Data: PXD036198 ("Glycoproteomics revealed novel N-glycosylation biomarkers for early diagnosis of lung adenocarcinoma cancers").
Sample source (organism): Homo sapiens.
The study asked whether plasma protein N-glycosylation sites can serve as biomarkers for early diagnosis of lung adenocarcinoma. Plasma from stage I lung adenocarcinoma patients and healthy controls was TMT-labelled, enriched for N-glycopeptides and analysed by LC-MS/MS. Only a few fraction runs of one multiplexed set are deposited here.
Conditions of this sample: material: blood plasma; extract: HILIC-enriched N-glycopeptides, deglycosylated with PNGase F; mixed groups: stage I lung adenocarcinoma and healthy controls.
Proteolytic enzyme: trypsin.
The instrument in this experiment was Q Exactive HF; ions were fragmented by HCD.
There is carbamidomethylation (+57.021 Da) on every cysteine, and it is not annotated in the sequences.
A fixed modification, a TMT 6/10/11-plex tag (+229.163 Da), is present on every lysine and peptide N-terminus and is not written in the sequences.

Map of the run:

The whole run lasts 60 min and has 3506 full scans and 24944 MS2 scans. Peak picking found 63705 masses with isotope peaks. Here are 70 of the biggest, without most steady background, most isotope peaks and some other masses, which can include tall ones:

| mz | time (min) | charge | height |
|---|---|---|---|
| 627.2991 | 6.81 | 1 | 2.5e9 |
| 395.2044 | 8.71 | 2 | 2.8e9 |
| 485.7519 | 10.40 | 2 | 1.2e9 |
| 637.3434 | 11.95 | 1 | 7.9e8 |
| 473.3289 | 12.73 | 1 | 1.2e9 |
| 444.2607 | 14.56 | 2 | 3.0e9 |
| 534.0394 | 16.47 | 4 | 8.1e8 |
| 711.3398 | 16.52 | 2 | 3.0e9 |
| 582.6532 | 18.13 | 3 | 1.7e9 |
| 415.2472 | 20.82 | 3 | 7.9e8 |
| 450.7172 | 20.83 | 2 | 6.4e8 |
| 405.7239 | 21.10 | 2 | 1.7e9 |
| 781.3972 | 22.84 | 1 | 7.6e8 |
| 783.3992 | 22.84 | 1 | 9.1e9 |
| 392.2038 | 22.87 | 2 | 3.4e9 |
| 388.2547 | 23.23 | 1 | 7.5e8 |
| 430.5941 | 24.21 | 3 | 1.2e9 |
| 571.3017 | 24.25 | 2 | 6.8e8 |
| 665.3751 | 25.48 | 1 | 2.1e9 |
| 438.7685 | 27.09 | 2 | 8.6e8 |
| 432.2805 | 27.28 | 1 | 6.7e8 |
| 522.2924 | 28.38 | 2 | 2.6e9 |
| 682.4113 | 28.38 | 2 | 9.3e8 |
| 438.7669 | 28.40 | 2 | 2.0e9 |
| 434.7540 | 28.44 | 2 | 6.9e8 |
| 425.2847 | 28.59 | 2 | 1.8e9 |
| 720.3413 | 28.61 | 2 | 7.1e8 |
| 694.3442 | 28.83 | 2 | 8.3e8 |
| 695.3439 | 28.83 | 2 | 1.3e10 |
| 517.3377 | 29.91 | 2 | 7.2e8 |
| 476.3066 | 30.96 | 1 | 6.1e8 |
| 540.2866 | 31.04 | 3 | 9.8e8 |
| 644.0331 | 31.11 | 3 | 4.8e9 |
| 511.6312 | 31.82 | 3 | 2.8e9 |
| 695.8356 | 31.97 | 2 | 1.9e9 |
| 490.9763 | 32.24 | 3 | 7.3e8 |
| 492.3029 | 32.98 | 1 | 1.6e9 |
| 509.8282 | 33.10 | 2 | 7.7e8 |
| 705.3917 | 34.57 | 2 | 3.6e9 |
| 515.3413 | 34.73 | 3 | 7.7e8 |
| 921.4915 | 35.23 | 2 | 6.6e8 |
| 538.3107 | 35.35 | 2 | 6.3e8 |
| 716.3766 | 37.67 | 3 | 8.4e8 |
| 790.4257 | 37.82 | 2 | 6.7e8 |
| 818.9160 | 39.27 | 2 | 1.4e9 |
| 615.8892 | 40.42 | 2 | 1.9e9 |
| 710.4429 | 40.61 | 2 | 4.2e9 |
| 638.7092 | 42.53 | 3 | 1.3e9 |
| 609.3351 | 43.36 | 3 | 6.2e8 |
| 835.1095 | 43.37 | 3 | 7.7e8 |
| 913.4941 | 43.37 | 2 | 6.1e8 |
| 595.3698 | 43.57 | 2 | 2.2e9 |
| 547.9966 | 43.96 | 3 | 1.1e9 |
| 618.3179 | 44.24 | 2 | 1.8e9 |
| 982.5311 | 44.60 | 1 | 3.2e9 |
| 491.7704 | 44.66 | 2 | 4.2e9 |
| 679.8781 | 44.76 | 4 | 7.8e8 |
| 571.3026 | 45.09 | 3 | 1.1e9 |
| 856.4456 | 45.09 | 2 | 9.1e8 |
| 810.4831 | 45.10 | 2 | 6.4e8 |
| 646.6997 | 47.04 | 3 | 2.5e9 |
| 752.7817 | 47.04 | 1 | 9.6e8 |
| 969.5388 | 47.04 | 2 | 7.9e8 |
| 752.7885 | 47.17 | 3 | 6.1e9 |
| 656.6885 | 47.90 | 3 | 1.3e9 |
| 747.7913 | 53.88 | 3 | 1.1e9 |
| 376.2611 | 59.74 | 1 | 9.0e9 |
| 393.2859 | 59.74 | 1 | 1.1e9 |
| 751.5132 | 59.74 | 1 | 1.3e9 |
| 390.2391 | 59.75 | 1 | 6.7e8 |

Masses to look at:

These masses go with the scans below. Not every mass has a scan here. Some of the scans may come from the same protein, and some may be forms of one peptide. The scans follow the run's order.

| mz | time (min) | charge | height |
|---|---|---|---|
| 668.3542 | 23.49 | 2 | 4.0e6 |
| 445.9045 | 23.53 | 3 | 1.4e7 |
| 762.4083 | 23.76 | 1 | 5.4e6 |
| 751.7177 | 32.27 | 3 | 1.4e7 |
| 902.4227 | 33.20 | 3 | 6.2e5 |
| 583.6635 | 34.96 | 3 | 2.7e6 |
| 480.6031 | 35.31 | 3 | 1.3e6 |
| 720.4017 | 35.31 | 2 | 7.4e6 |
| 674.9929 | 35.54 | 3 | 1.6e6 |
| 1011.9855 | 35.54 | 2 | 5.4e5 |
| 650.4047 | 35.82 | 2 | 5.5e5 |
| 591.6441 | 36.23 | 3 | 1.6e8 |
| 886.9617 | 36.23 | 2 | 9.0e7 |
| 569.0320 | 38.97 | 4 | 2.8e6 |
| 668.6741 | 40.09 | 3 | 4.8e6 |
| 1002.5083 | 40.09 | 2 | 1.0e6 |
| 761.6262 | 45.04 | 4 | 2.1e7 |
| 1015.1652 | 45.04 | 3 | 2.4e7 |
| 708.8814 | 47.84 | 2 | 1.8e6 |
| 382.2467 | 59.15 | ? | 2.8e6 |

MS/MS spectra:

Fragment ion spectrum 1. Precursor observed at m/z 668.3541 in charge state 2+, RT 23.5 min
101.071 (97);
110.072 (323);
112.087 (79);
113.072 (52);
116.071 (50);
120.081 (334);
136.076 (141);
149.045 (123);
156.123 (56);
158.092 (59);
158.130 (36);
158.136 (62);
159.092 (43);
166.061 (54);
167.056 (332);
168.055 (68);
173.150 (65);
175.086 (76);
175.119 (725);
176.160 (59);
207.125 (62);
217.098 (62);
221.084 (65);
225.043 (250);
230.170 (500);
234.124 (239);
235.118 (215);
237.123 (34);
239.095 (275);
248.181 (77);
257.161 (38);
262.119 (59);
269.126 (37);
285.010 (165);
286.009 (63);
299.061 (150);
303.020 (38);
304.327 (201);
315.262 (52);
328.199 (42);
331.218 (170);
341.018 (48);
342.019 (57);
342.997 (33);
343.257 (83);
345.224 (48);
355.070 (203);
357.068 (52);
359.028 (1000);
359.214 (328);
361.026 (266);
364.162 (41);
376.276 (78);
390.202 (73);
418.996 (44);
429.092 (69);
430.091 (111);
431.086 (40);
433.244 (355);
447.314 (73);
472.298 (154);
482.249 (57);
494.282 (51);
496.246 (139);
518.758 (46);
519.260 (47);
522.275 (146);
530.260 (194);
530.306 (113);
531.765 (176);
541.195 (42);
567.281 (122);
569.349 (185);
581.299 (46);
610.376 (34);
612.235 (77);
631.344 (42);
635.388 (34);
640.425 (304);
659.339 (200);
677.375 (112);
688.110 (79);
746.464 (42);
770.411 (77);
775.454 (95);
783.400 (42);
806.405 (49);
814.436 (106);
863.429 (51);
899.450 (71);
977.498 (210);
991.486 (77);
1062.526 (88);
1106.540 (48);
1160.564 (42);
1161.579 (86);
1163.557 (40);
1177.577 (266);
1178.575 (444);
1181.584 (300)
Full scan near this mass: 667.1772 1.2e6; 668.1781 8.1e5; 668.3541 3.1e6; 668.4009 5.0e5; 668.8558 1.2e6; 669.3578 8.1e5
Fragment matches: imm(Q) at 101.071 | imm(H) at 110.072 | imm(R-NH3) at 112.087 | imm(F) at 120.081 | imm(Y) at 136.076 | y1-NH3 at 158.092 | y1 at 175.119 | tag ion at 230.170 | y2-NH3 at 257.161 | y3-NH3 at 328.199 | a1 at 331.218 | y3 at 345.224 | b1 at 359.214 | a2 at 494.282 | b6^2+ at 496.246 | b2 at 522.275 | y5 at 530.306 | b7^2+ at 531.765 | b8^2+ at 581.299 | a3 at 631.344 | b3 at 659.339 | y6 at 677.375 | b4 at 806.405 | y7 at 814.436 | b5 at 863.429 | y8 at 977.498 | b6 at 991.486 | b7 at 1062.526
Proposed peptides:
#1 EYHFGQAVR: almost certain
From: Complement factor H (CFH, P08603)

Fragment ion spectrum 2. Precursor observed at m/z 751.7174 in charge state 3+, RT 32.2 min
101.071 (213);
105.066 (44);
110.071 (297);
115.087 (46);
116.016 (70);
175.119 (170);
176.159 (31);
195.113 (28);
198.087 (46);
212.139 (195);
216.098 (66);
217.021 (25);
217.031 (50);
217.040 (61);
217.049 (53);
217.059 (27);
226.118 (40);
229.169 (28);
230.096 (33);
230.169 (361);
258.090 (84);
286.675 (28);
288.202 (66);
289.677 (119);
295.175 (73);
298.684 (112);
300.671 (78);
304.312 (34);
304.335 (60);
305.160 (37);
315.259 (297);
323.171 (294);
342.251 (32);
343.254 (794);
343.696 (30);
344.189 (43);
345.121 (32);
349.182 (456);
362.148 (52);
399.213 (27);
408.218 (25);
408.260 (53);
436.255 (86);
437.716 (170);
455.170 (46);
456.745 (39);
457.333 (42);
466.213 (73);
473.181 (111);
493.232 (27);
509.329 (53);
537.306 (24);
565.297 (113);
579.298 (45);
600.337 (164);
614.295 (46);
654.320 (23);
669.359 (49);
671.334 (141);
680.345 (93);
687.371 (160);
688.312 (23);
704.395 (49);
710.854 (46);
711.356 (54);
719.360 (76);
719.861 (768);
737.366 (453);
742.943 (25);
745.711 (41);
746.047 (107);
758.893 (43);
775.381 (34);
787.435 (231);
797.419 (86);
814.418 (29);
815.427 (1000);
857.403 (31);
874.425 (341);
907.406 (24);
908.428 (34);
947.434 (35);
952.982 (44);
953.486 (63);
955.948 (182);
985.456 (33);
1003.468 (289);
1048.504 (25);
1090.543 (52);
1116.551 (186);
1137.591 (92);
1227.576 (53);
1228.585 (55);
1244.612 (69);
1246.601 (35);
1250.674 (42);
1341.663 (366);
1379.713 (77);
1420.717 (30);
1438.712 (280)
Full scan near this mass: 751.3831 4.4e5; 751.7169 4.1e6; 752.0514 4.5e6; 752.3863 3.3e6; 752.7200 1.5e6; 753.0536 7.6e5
Fragment matches: imm(Q) at 101.071 | imm(H) at 110.071 | y1 at 175.119 | tag ion at 230.169 | a1 at 315.259 | int QPP at 323.171 | b1 at 343.254 | int PCS at 345.121 | y3 at 349.182 | int PPQI at 436.255 | int PCSQ at 473.181 | int PPQIE at 565.297 | b3 at 600.337 | b4-H2O at 669.359 | b4 at 687.371 | b11^2+ at 758.893 | a5 at 787.435 | b5-H2O at 797.419 | b5 at 815.427 | b8 at 1137.591 | b9 at 1250.674 | b10 at 1379.713
Proposed peptides:
#1 IPCSQPPQIEHGTIN[Deamidated]SSR picked at isotope +2: highly likely
From: Complement factor H (CFH, P08603)

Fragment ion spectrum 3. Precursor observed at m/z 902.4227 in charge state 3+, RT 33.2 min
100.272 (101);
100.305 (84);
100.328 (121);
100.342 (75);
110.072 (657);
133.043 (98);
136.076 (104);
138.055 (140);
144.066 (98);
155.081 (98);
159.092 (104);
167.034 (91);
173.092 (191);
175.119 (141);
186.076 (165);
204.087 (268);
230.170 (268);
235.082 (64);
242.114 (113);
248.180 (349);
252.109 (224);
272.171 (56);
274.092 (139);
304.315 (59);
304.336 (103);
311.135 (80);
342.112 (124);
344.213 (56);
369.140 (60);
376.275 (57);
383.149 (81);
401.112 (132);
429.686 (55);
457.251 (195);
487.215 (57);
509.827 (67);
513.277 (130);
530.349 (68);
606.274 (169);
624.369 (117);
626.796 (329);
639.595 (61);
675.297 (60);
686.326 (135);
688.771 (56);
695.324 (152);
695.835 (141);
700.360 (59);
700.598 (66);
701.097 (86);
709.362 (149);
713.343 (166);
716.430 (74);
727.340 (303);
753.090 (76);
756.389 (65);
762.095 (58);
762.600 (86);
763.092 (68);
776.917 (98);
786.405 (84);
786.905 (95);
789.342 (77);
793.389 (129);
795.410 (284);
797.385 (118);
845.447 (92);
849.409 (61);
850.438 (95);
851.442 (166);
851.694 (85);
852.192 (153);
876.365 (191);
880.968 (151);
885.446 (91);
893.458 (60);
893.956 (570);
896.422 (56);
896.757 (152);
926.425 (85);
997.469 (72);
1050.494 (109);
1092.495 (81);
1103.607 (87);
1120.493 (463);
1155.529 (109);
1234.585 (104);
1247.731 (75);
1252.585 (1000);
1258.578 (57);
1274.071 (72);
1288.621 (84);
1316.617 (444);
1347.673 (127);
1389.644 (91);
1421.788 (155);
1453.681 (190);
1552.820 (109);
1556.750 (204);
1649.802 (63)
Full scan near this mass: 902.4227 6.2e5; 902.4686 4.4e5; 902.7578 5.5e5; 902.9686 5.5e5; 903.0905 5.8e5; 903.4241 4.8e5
Fragment matches: imm(H) at 110.072 | imm(C(cam)) at 133.043 | tag ion at 230.170 | y1 at 376.275 | b3 at 606.274 | y9^2+ at 626.796 | b4 at 675.297 | y10-H2O^2+ at 686.326 | y10^2+ at 695.324 | b11^2+ at 727.340 | b5 at 789.342 | y12^2+ at 793.389 | y4 at 797.385 | b6 at 876.365 | parent-H2O^3+ at 896.422 | parent-H2O^3+ 13C at 896.757 | y5 at 926.425 | y6 at 997.469 | y17^2+ at 1050.494 | a8 at 1092.495 | b8 at 1120.493 | y8 at 1155.529 | y9-H2O at 1234.585 | y9 at 1252.585 | a10 at 1288.621 | b10 at 1316.617 | y10 at 1389.644 | b11 at 1453.681
Proposed peptides:
#1 SCES[Dehydrated]NSPFPVHPGTAECCTK: about even
#2 SCESNS[Dehydrated]PFPVHPGTAECCTK: less likely
These differ only in where the modification sits.
From: Vitamin D-binding protein (GC, P02774)

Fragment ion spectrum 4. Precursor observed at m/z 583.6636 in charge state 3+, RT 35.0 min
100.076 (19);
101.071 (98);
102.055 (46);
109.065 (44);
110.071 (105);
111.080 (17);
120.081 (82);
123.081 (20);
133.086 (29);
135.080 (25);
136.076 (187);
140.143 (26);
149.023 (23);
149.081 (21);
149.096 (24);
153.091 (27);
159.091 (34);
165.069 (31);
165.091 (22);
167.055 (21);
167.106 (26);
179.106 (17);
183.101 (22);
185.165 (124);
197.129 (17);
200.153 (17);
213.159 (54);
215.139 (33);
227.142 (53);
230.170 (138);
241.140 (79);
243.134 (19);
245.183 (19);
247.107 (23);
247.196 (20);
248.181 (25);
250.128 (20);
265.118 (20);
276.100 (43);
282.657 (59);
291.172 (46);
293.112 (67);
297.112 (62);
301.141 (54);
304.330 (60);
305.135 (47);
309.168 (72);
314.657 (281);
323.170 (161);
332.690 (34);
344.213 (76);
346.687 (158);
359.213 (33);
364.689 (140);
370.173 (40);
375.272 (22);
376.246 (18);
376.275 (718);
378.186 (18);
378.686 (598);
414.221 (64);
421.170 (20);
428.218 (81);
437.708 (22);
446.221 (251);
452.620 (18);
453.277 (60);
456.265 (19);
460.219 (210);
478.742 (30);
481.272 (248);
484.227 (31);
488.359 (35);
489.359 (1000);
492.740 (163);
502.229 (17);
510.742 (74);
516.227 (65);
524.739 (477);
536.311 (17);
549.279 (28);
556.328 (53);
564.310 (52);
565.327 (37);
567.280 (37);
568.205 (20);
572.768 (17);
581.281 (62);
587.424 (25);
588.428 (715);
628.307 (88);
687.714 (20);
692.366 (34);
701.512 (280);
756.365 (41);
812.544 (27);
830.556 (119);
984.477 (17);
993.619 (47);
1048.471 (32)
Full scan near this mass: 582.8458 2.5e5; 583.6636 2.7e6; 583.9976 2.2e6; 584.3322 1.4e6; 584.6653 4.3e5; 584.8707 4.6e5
Fragment matches: imm(Q) at 101.071 | imm(E) at 102.055 | imm(H) at 110.071 | imm(Y) at 136.076 | int IV-CO at 185.165 | int IV at 213.159 | int EI-CO at 215.139 | tag ion at 230.170 | b2^2+ at 241.140 | int EI at 243.134 | y2^2+ at 245.183 | int YE-CO at 265.118 | int M[Oxidation]Q at 276.100 | int YE at 293.112 | b3^2+ at 314.657 | b1 at 344.213 | b4-NH3^2+ at 370.173 | y1 at 376.275 | b4^2+ at 378.686 | int QYE at 421.170 | a2 at 453.277 | b5^2+ at 460.219 | b2 at 481.272 | y2 at 489.359 | b6-NH3^2+ at 516.227 | b6^2+ at 524.739 | b3-CH4SO at 564.310 | int M[Oxidation]QYE at 568.205 | b7-NH3^2+ at 572.768 | b7^2+ at 581.281 | y3 at 588.428 | b3 at 628.307 | b4-CH4SO at 692.366 | y4 at 701.512 | b4 at 756.365 | y5-H2O at 812.544 | y5 at 830.556 | b6-CH4SO at 984.477 | y6 at 993.619 | b6 at 1048.471
Proposed peptides:
#1 NHM[Oxidation]QYEIVIK: almost certain
From: Inter-alpha-trypsin inhibitor heavy chain H1 (ITIH1, P19827)

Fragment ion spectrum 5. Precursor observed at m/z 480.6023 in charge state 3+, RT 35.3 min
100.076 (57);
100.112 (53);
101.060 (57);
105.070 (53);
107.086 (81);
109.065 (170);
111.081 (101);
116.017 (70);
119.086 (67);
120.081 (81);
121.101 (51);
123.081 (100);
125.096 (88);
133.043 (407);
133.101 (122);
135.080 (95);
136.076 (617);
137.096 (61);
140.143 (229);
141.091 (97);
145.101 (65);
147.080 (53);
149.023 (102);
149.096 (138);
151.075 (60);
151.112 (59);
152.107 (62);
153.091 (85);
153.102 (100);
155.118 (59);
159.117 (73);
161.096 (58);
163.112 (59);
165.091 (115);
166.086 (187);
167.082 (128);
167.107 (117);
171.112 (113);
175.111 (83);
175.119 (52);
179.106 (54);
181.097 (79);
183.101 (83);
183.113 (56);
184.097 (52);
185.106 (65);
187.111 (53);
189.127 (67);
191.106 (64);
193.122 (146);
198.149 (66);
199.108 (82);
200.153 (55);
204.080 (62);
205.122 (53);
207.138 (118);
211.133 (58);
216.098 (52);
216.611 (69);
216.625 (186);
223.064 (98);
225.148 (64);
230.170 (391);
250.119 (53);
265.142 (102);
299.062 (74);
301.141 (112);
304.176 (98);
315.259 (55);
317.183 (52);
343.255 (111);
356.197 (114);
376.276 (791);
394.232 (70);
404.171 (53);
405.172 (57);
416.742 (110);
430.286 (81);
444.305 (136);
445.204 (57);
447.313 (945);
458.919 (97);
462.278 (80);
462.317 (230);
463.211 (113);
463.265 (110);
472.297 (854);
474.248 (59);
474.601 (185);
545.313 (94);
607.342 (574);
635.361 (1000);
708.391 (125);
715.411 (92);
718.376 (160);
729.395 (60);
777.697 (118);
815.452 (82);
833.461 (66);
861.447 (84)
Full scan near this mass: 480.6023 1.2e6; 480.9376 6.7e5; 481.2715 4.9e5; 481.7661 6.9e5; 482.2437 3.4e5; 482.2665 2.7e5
Fragment matches: imm(C(cam)) at 133.043 | imm(Y) at 136.076 | int PT-CO at 171.112 | int PT-H2O at 181.097 | int PT at 199.108 | tag ion at 230.170 | y3^2+ at 304.176 | a1 at 315.259 | b1 at 343.255 | y1 at 376.276 | y2-NH3 at 430.286 | a2 at 444.305 | y2 at 447.313 | b2 at 472.297 | parent-H2O^3+ at 474.601 | y3 at 607.342 | b3 at 635.361 | y4 at 708.391 | b5-H2O at 815.452 | b5 at 833.461
Proposed peptides:
#1 LEYPTCAK: almost certain
From: Complement factor H (CFH, P08603) (or a close relative)

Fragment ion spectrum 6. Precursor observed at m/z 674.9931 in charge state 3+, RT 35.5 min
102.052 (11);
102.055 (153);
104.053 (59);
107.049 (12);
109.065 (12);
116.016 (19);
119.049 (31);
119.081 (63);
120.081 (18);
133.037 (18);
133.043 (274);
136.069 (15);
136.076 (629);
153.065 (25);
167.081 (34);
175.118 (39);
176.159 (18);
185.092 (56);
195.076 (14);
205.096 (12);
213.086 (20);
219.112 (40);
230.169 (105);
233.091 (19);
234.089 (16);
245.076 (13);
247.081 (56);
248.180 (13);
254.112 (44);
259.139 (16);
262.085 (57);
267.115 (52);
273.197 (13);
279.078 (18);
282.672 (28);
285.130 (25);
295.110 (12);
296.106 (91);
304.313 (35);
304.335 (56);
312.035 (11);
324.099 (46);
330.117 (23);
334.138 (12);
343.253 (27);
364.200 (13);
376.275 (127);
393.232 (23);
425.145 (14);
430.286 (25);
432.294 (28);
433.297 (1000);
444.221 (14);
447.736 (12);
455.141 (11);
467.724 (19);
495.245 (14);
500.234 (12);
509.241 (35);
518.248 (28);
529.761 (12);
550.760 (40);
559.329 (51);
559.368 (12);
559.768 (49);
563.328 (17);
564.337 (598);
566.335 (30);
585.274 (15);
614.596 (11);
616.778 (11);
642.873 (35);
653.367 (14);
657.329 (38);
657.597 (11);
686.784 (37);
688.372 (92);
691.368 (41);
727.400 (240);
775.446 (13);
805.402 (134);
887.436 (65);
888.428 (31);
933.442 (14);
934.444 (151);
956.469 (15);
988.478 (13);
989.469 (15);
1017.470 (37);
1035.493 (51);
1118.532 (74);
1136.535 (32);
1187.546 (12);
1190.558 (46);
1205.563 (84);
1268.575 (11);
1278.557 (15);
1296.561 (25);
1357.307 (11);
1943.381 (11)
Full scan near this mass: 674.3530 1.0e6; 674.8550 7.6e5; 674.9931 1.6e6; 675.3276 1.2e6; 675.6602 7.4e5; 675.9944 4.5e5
Fragment matches: imm(E) at 102.055 | imm(M) at 104.053 | imm(C(cam)) at 133.043 | imm(Y) at 136.076 | tag ion at 230.169 | int TC-CO at 234.089 | int EN[Deamidated] at 245.076 | int TC at 262.085 | int YM-CO at 267.115 | y3^2+ at 282.672 | int YM at 295.110 | int CY-CO at 296.106 | int CY at 324.099 | b1 at 343.253 | y4^2+ at 364.200 | y1 at 376.275 | int TCY at 425.145 | b2 at 430.286 | y2 at 433.297 | y5^2+ at 444.221 | int CYM at 455.141 | b3 at 559.329 | y3 at 564.337 | b4 at 688.372 | y4 at 727.400 | y5 at 887.436 | y6 at 988.478
Proposed peptides:
#1 ISEEN[Deamidated]ETTCYMGK picked at isotope +2: highly likely
From: Complement factor H (CFH, P08603)

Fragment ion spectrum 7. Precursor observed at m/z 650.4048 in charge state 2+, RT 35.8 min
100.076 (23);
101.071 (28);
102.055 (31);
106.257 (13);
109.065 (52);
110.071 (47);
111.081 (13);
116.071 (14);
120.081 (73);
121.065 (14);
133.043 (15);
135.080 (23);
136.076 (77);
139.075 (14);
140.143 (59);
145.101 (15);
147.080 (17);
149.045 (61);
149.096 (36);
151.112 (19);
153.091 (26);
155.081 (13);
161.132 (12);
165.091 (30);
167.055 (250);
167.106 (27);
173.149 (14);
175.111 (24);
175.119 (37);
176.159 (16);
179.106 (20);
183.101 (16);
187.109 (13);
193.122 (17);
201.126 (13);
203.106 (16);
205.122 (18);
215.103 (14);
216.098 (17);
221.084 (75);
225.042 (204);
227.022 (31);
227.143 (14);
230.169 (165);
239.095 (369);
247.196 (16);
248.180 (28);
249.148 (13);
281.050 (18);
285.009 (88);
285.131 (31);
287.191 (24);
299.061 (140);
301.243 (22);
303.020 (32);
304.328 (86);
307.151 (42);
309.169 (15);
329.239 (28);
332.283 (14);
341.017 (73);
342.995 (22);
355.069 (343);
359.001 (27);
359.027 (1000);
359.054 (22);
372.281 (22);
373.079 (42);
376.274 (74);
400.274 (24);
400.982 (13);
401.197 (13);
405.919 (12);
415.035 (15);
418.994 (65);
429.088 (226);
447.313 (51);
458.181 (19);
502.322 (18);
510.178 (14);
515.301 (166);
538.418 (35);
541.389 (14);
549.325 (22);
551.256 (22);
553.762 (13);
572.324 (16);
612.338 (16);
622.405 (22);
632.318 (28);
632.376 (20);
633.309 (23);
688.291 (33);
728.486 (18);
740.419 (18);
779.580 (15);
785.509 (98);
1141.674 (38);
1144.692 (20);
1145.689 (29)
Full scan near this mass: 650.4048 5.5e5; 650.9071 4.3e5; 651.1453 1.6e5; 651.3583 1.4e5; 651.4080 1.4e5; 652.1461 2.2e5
Fragment matches: tag ion at 230.169 | b1 at 287.191 | a2 at 372.281 | y1 at 376.274 | b2 at 400.274 | y2 at 447.313 | b3 at 515.301 | b4 at 572.324 | y5 at 728.486 | b6 at 740.419 | y6 at 785.509
Proposed peptides:
#1 GIDGPAIAK: more likely than not
From: Complement factor H (CFH, P08603), if the peptide is right

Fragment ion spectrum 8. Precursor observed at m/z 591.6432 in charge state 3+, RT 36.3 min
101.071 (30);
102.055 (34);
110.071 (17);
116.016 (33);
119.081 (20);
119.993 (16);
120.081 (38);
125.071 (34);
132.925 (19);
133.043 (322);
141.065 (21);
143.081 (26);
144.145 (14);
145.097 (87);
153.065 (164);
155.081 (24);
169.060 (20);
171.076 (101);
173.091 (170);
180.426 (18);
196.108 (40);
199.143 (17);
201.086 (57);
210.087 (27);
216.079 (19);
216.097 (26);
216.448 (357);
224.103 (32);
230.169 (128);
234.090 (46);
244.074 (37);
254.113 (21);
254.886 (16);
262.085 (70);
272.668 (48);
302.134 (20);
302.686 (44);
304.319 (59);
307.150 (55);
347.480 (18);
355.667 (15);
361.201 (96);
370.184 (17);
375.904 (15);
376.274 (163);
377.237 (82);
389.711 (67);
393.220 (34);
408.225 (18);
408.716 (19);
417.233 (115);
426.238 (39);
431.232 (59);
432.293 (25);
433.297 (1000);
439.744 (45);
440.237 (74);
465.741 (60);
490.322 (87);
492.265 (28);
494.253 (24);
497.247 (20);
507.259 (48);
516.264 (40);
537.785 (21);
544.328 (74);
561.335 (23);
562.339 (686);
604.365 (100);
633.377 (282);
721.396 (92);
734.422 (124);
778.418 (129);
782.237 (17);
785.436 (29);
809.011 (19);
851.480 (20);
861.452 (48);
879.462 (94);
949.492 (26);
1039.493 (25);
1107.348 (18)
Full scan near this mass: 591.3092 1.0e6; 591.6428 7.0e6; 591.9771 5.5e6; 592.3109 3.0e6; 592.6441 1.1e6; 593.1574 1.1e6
Fragment matches: imm(E) at 102.055 | imm(F) at 120.081 | imm(C(cam)) at 133.043 | int TA-CO at 145.097 | int TA-H2O at 155.081 | int TA at 173.091 | int AE at 201.086 | tag ion at 230.169 | int TC-CO at 234.090 | int TC-H2O at 244.074 | int TC at 262.085 | y3-H2O^2+ at 272.668 | int TAE at 302.134 | y1 at 376.274 | b1 at 377.237 | y2 at 433.297 | b2 at 490.322 | y3-H2O at 544.328 | y3 at 562.339 | b3 at 604.365 | y4 at 633.377 | y5 at 734.422
Proposed peptides:
#1 FLNN[Deamidated]GTCTAEGK picked at isotope +2: highly likely
From: Complement factor I (CFI, P05156)

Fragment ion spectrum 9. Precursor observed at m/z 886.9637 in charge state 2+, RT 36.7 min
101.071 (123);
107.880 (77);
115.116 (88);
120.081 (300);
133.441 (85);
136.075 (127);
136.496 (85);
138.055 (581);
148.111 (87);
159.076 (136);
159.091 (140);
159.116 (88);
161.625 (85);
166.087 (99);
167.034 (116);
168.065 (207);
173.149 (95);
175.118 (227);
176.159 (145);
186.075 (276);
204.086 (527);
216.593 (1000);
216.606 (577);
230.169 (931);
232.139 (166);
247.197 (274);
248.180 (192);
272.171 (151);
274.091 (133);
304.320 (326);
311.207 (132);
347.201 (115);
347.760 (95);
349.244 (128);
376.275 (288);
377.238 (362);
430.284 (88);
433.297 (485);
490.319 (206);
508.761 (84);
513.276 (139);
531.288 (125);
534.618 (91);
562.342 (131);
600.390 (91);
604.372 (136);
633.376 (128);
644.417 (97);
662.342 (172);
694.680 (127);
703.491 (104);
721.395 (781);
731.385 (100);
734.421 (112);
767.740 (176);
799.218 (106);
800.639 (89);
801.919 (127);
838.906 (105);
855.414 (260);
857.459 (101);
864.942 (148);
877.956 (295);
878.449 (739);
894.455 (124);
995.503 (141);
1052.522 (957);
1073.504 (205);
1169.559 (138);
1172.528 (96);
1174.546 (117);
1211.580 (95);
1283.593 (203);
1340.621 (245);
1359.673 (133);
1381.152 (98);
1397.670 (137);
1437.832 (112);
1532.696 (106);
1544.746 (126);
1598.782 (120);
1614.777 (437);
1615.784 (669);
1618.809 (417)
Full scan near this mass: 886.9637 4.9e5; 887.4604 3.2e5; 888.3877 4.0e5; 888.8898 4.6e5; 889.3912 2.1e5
Fragment matches: imm(F) at 120.081 | tag ion at 230.169 | a1 at 349.244 | y1 at 376.275 | b1 at 377.238 | y2 at 433.297 | b2 at 490.319 | y3 at 562.342 | y4 at 633.376 | y5 at 734.421 | y6 at 894.455 | y7 at 995.503 | y8 at 1052.522
Proposed peptides:
#1 FLNN[Deamidated]GTCTAEGK picked at isotope +2: highly likely
From: Complement factor I (CFI, P05156)

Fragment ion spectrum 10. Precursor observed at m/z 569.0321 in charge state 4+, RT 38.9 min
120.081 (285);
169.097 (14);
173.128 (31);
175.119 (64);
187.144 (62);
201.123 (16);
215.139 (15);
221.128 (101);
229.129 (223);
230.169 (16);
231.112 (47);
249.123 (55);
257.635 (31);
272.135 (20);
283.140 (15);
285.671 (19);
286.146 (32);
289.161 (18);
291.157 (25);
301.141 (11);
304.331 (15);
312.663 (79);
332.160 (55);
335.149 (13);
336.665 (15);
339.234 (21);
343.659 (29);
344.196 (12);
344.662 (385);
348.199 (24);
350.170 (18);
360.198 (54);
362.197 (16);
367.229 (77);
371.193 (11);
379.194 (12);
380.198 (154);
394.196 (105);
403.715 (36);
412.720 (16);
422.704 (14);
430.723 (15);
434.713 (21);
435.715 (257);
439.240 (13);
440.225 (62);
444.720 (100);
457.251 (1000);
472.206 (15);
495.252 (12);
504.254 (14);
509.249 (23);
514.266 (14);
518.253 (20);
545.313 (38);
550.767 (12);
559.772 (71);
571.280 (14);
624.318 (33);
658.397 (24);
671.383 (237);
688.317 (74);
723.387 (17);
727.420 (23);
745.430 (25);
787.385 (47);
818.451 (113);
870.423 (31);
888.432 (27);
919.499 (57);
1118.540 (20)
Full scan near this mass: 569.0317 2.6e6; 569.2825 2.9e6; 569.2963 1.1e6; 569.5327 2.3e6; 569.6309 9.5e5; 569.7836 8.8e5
Fragment matches: y1 at 175.119 | tag ion at 230.169 | y4^2+ at 286.146 | y2 at 335.149 | y3 at 472.206 | b3 at 545.313 | y4 at 571.280 | b4 at 658.397 | b5-H2O at 727.420 | b5 at 745.430
Proposed peptides:
#1 LSDLSIN[Deamidated]STECLHVHCR picked at isotope +2: more likely than not
#2 LSDLSINSTECLHVHCR picked at isotope +3: less likely
The extra dalton could be deamidation or an isotope peak.
From: Complement factor I (CFI, P05156), if the peptide is right

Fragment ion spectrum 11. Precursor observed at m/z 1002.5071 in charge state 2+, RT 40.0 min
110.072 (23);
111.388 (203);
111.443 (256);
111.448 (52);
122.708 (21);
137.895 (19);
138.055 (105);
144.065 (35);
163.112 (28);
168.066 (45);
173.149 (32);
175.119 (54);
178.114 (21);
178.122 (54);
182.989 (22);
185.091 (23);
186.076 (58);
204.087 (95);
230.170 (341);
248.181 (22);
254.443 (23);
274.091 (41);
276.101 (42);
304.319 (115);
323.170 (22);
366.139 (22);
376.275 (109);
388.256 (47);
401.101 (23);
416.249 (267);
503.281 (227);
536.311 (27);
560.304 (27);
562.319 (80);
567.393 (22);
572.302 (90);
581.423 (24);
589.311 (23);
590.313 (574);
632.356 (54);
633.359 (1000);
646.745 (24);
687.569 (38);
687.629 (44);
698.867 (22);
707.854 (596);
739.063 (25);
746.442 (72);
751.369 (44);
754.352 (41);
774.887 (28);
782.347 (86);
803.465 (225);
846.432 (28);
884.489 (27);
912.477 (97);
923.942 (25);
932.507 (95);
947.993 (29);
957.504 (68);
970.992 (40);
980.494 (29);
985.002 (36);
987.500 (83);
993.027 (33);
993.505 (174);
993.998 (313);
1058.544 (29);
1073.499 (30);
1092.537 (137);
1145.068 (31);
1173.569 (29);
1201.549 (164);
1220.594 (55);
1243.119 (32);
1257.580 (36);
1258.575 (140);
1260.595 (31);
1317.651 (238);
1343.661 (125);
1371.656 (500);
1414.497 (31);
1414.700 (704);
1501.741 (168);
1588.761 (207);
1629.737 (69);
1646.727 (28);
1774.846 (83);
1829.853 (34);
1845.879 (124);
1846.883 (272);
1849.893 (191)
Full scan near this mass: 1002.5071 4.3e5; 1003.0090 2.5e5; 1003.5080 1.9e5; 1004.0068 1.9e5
Fragment matches: int SP at 185.091 | tag ion at 230.170 | int PPQ at 323.170 | y1 at 376.275 | a1 at 388.256 | b1 at 416.249 | b2 at 503.281 | y2 at 536.311 | a3 at 562.319 | b3-H2O at 572.302 | b3 at 590.313 | y3 at 633.359 | y10^2+ at 707.854 | y4 at 746.442 | y11^2+ at 751.369 | y5 at 803.465 | b6 at 912.477 | y6 at 932.507 | parent-H2O^2+ at 993.505 | parent-NH3^2+ at 993.998 | y7 at 1092.537 | b8 at 1201.549 | y8 at 1220.594 | b9 at 1258.575 | y9 at 1317.651 | a10 at 1343.661 | b10 at 1371.656 | y10 at 1414.700 | y11 at 1501.741 | y12 at 1588.761
Proposed peptides:
#1 WSSPPQCEGLPCK: almost certain
From: Complement factor H (CFH, P08603)

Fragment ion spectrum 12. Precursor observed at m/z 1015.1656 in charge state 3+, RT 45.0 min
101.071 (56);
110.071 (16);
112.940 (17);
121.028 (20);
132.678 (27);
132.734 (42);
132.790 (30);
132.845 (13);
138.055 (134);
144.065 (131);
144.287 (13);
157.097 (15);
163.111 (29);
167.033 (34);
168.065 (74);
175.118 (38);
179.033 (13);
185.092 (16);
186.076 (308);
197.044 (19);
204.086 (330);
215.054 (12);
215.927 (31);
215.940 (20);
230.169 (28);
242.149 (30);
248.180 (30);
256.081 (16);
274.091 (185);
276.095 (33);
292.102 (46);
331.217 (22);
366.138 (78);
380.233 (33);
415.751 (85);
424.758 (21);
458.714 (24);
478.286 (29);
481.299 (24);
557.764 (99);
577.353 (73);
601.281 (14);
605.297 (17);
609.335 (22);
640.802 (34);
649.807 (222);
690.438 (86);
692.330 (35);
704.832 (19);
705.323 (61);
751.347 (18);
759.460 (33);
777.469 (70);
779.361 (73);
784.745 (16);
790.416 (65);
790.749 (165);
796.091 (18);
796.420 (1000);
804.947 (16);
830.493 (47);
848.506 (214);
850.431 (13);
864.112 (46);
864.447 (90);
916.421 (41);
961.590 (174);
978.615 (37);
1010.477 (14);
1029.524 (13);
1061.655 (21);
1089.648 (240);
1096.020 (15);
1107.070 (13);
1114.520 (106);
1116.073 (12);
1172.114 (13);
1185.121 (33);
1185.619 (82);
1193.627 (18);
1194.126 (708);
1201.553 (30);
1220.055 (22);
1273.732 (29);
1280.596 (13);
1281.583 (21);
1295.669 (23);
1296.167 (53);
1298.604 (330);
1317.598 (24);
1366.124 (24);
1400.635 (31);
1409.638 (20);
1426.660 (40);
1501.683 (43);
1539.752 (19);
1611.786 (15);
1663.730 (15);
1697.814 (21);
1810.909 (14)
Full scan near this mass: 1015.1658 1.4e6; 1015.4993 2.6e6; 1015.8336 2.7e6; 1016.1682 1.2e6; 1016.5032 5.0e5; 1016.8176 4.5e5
Fragment matches: imm(Q) at 101.071 | imm(H) at 110.071 | ox HexNAc fragment at 138.055 | ox HexNAc fragment at 144.065 | int PS-CO at 157.097 | ox HexNAc-2H2O at 168.065 | y1 at 175.118 | int PS at 185.092 | ox HexNAc-H2O at 186.076 | ox HexNAc at 204.086 | tag ion at 230.169 | int LQ at 242.149 | ox NeuAc-H2O at 274.091 | ox NeuAc at 292.102 | b1 at 331.217 | ox HexHexNAc at 366.138 | y8^2+ at 458.714 | b2 at 478.286 | y10^2+ at 557.764 | b3 at 577.353 | y11^2+ at 601.281 | y5 at 605.297 | y12-H2O^2+ at 640.802 | y12^2+ at 649.807 | b4 at 690.438 | y6 at 692.330 | y13-H2O^2+ at 704.832 | y13-NH3^2+ at 705.323 | b5-H2O at 759.460 | b5 at 777.469 | y7 at 779.361 | Y0^3+ at 796.420 | b13^2+ at 804.947 | b6-H2O at 830.493 | b6 at 848.506 | Y1^3+ at 864.112 | Y1^3+ 13C at 864.447 | y8 at 916.421 | b7 at 961.590 | a8 at 1061.655 | b8 at 1089.648 | b19^2+ at 1107.070 | y10 at 1114.520 | Y0^2+ at 1194.126 | y11 at 1201.553 | b10 at 1273.732 | y12-H2O at 1280.596 | y12-NH3 at 1281.583 | Y1^2+ at 1295.669 | Y1^2+ 13C at 1296.167 | y12 at 1298.604 | y13-NH3 at 1409.638 | y13 at 1426.660 | y14 at 1539.752 | y16 at 1697.814 | y17 at 1810.909
Proposed peptides:
#1 TFVLSALQPSPTHSSSNTQR with O-linked sugar of composition HexNAc1Hex1NeuAc1 (+656.228 Da) (unlocalised): highly likely
From: Inter-alpha-trypsin inhibitor heavy chain H1 (ITIH1, P19827)

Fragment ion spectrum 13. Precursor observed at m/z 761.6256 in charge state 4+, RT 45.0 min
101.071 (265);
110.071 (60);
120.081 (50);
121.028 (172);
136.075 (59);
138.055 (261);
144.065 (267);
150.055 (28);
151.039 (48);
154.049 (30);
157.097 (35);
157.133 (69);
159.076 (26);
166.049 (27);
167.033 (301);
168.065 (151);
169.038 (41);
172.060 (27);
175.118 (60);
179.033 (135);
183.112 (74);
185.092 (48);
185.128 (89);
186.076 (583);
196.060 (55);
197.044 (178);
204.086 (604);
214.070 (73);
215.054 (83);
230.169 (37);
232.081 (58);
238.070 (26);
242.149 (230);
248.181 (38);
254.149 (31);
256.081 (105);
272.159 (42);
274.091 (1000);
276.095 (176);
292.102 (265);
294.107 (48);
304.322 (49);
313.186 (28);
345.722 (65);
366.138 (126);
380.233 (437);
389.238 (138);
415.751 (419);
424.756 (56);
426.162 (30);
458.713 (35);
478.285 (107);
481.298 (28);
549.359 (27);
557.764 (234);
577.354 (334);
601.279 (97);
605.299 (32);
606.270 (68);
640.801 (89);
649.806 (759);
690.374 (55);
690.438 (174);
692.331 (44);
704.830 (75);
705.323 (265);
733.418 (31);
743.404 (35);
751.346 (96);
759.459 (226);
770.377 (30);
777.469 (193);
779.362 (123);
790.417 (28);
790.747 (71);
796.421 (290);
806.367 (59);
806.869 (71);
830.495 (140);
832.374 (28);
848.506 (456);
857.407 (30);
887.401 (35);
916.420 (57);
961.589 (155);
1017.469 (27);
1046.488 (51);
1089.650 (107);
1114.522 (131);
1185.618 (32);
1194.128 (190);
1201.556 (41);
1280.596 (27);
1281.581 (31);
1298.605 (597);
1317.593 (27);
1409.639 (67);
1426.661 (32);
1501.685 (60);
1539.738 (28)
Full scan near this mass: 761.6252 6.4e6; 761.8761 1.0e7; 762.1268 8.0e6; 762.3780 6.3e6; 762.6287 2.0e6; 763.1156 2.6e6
Fragment matches: imm(Q) at 101.071 | imm(H) at 110.071 | imm(F) at 120.081 | ox HexNAc fragment at 138.055 | ox HexNAc fragment at 144.065 | int PS-CO at 157.097 | int AL-CO at 157.133 | int SA at 159.076 | ox HexNAc-2H2O at 168.065 | y1 at 175.118 | int PS at 185.092 | int AL at 185.128 | ox HexNAc-H2O at 186.076 | ox HexNAc at 204.086 | tag ion at 230.169 | int LQ at 242.149 | int LSA-H2O at 254.149 | int LSA at 272.159 | ox NeuAc-H2O at 274.091 | ox NeuAc at 292.102 | int ALQ at 313.186 | ox HexHexNAc at 366.138 | y8^2+ at 458.713 | b2 at 478.285 | a3 at 549.359 | y10^2+ at 557.764 | b3 at 577.354 | y11^2+ at 601.279 | y5 at 605.299 | y12-H2O^2+ at 640.801 | y12^2+ at 649.806 | b4 at 690.438 | y6 at 692.331 | y13-H2O^2+ at 704.830 | y13-NH3^2+ at 705.323 | b5-H2O at 759.459 | y14^2+ at 770.377 | b5 at 777.469 | y7 at 779.362 | Y0^3+ at 796.421 | b6-H2O at 830.495 | b6 at 848.506 | y8 at 916.420 | b7 at 961.589 | y9 at 1017.469 | b8 at 1089.650 | y10 at 1114.522 | Y0^2+ at 1194.128 | y11 at 1201.556 | y12-H2O at 1280.596 | y12-NH3 at 1281.581 | y12 at 1298.605 | y13-NH3 at 1409.639 | y13 at 1426.661 | y14 at 1539.738
Proposed peptides:
#1 TFVLSALQPSPTHSSSNTQR, carrying O-linked sugar of composition HexNAc1Hex1NeuAc1 (+656.228 Da) at an undetermined site: highly likely
From: Inter-alpha-trypsin inhibitor heavy chain H1 (ITIH1, P19827)

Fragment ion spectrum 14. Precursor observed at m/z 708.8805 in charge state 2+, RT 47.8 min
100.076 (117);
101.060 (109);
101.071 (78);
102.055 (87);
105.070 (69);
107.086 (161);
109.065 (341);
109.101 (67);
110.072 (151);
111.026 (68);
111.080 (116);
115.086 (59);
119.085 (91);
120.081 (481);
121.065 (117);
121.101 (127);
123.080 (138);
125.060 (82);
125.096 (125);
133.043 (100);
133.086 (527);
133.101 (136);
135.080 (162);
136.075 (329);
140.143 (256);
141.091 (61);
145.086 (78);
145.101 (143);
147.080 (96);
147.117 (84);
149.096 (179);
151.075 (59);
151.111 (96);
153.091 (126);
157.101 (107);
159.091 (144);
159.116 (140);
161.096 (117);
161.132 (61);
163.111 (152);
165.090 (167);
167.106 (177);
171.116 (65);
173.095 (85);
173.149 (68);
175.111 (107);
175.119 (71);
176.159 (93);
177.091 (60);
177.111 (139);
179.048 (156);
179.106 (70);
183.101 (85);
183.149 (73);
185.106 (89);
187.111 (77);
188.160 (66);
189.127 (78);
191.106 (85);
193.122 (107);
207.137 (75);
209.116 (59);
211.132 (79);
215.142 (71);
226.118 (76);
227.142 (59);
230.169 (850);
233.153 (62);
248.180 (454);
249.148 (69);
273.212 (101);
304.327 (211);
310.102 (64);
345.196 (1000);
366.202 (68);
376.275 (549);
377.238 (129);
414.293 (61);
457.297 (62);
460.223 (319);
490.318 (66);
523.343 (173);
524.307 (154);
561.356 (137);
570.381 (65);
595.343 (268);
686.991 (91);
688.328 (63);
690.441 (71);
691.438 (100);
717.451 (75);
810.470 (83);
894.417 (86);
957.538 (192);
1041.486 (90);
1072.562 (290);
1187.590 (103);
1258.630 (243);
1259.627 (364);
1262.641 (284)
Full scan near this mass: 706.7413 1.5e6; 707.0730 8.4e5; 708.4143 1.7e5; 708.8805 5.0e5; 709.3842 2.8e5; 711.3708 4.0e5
Fragment matches: imm(F) at 120.081 | imm(W) at 159.091 | tag ion at 230.169 | b1 at 345.196 | y1 at 376.275 | b2 at 460.223 | y2 at 523.343 | y4 at 810.470 | b5 at 894.417 | y5 at 957.538 | b6 at 1041.486 | y6 at 1072.562
Proposed peptides:
#1 N[Deamidated]DFTWFK: almost certain
From: Complement factor H (CFH, P08603)

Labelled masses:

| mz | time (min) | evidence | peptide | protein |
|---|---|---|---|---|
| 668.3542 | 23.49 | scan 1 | EYHFGQAVR | CFH |
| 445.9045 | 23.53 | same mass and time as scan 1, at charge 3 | EYHFGQAVR | CFH |
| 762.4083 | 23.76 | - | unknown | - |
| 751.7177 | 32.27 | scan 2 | IPCSQPPQIEHGTIN[Deamidated]SSR picked at isotope +2 | CFH |
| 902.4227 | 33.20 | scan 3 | SCES[Dehydrated]NSPFPVHPGTAECCTK (site uncertain) | GC |
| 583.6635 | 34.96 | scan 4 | NHM[Oxidation]QYEIVIK | ITIH1 |
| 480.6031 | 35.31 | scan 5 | LEYPTCAK | CFH (or a close relative) |
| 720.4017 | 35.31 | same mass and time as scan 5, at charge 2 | LEYPTCAK | CFH (or a close relative) |
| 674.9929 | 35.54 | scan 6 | ISEEN[Deamidated]ETTCYMGK picked at isotope +2 | CFH |
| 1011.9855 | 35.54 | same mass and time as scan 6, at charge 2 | ISEEN[Deamidated]ETTCYMGK picked at isotope +2 | CFH |
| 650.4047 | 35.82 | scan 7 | GIDGPAIAK (uncertain) | CFH, if the peptide is right |
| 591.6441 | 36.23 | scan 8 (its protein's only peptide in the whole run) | FLNN[Deamidated]GTCTAEGK picked at isotope +2 | CFI (rests on one peptide) |
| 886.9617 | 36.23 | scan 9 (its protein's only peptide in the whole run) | FLNN[Deamidated]GTCTAEGK picked at isotope +2 | CFI (rests on one peptide) |
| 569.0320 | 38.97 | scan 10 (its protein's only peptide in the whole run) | LSDLSIN[Deamidated]STECLHVHCR picked at isotope +2 (uncertain) | CFI, if the peptide is right (rests on one peptide) |
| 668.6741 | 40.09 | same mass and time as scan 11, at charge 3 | WSSPPQCEGLPCK | CFH |
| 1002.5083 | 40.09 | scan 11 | WSSPPQCEGLPCK | CFH |
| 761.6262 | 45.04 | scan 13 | TFVLSALQPSPTHSSSNTQR plus O-linked sugar of composition HexNAc1Hex1NeuAc1 (+656.228 Da), site not determined | ITIH1 |
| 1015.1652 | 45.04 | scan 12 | TFVLSALQPSPTHSSSNTQR, carrying O-linked sugar of composition HexNAc1Hex1NeuAc1 (+656.228 Da) at an undetermined site | ITIH1 |
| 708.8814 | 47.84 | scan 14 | N[Deamidated]DFTWFK | CFH |
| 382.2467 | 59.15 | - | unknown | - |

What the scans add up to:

- Scans 1, 2, 5, 6, 11 and 14: 6 peptides of Complement factor H (CFH, P08603). These scans cover residues 167-175, 521-527, 868-885, 907-932 and 1223-1230 of its 1231 residues. 1 of the peptides could also come from a close relative. Scan 7 may belong here too.
- Scans 4, 12 and 13: 2 peptides of Inter-alpha-trypsin inhibitor heavy chain H1 (ITIH1, P19827). These scans cover residues 171-180 and 642-661 of its 911 residues.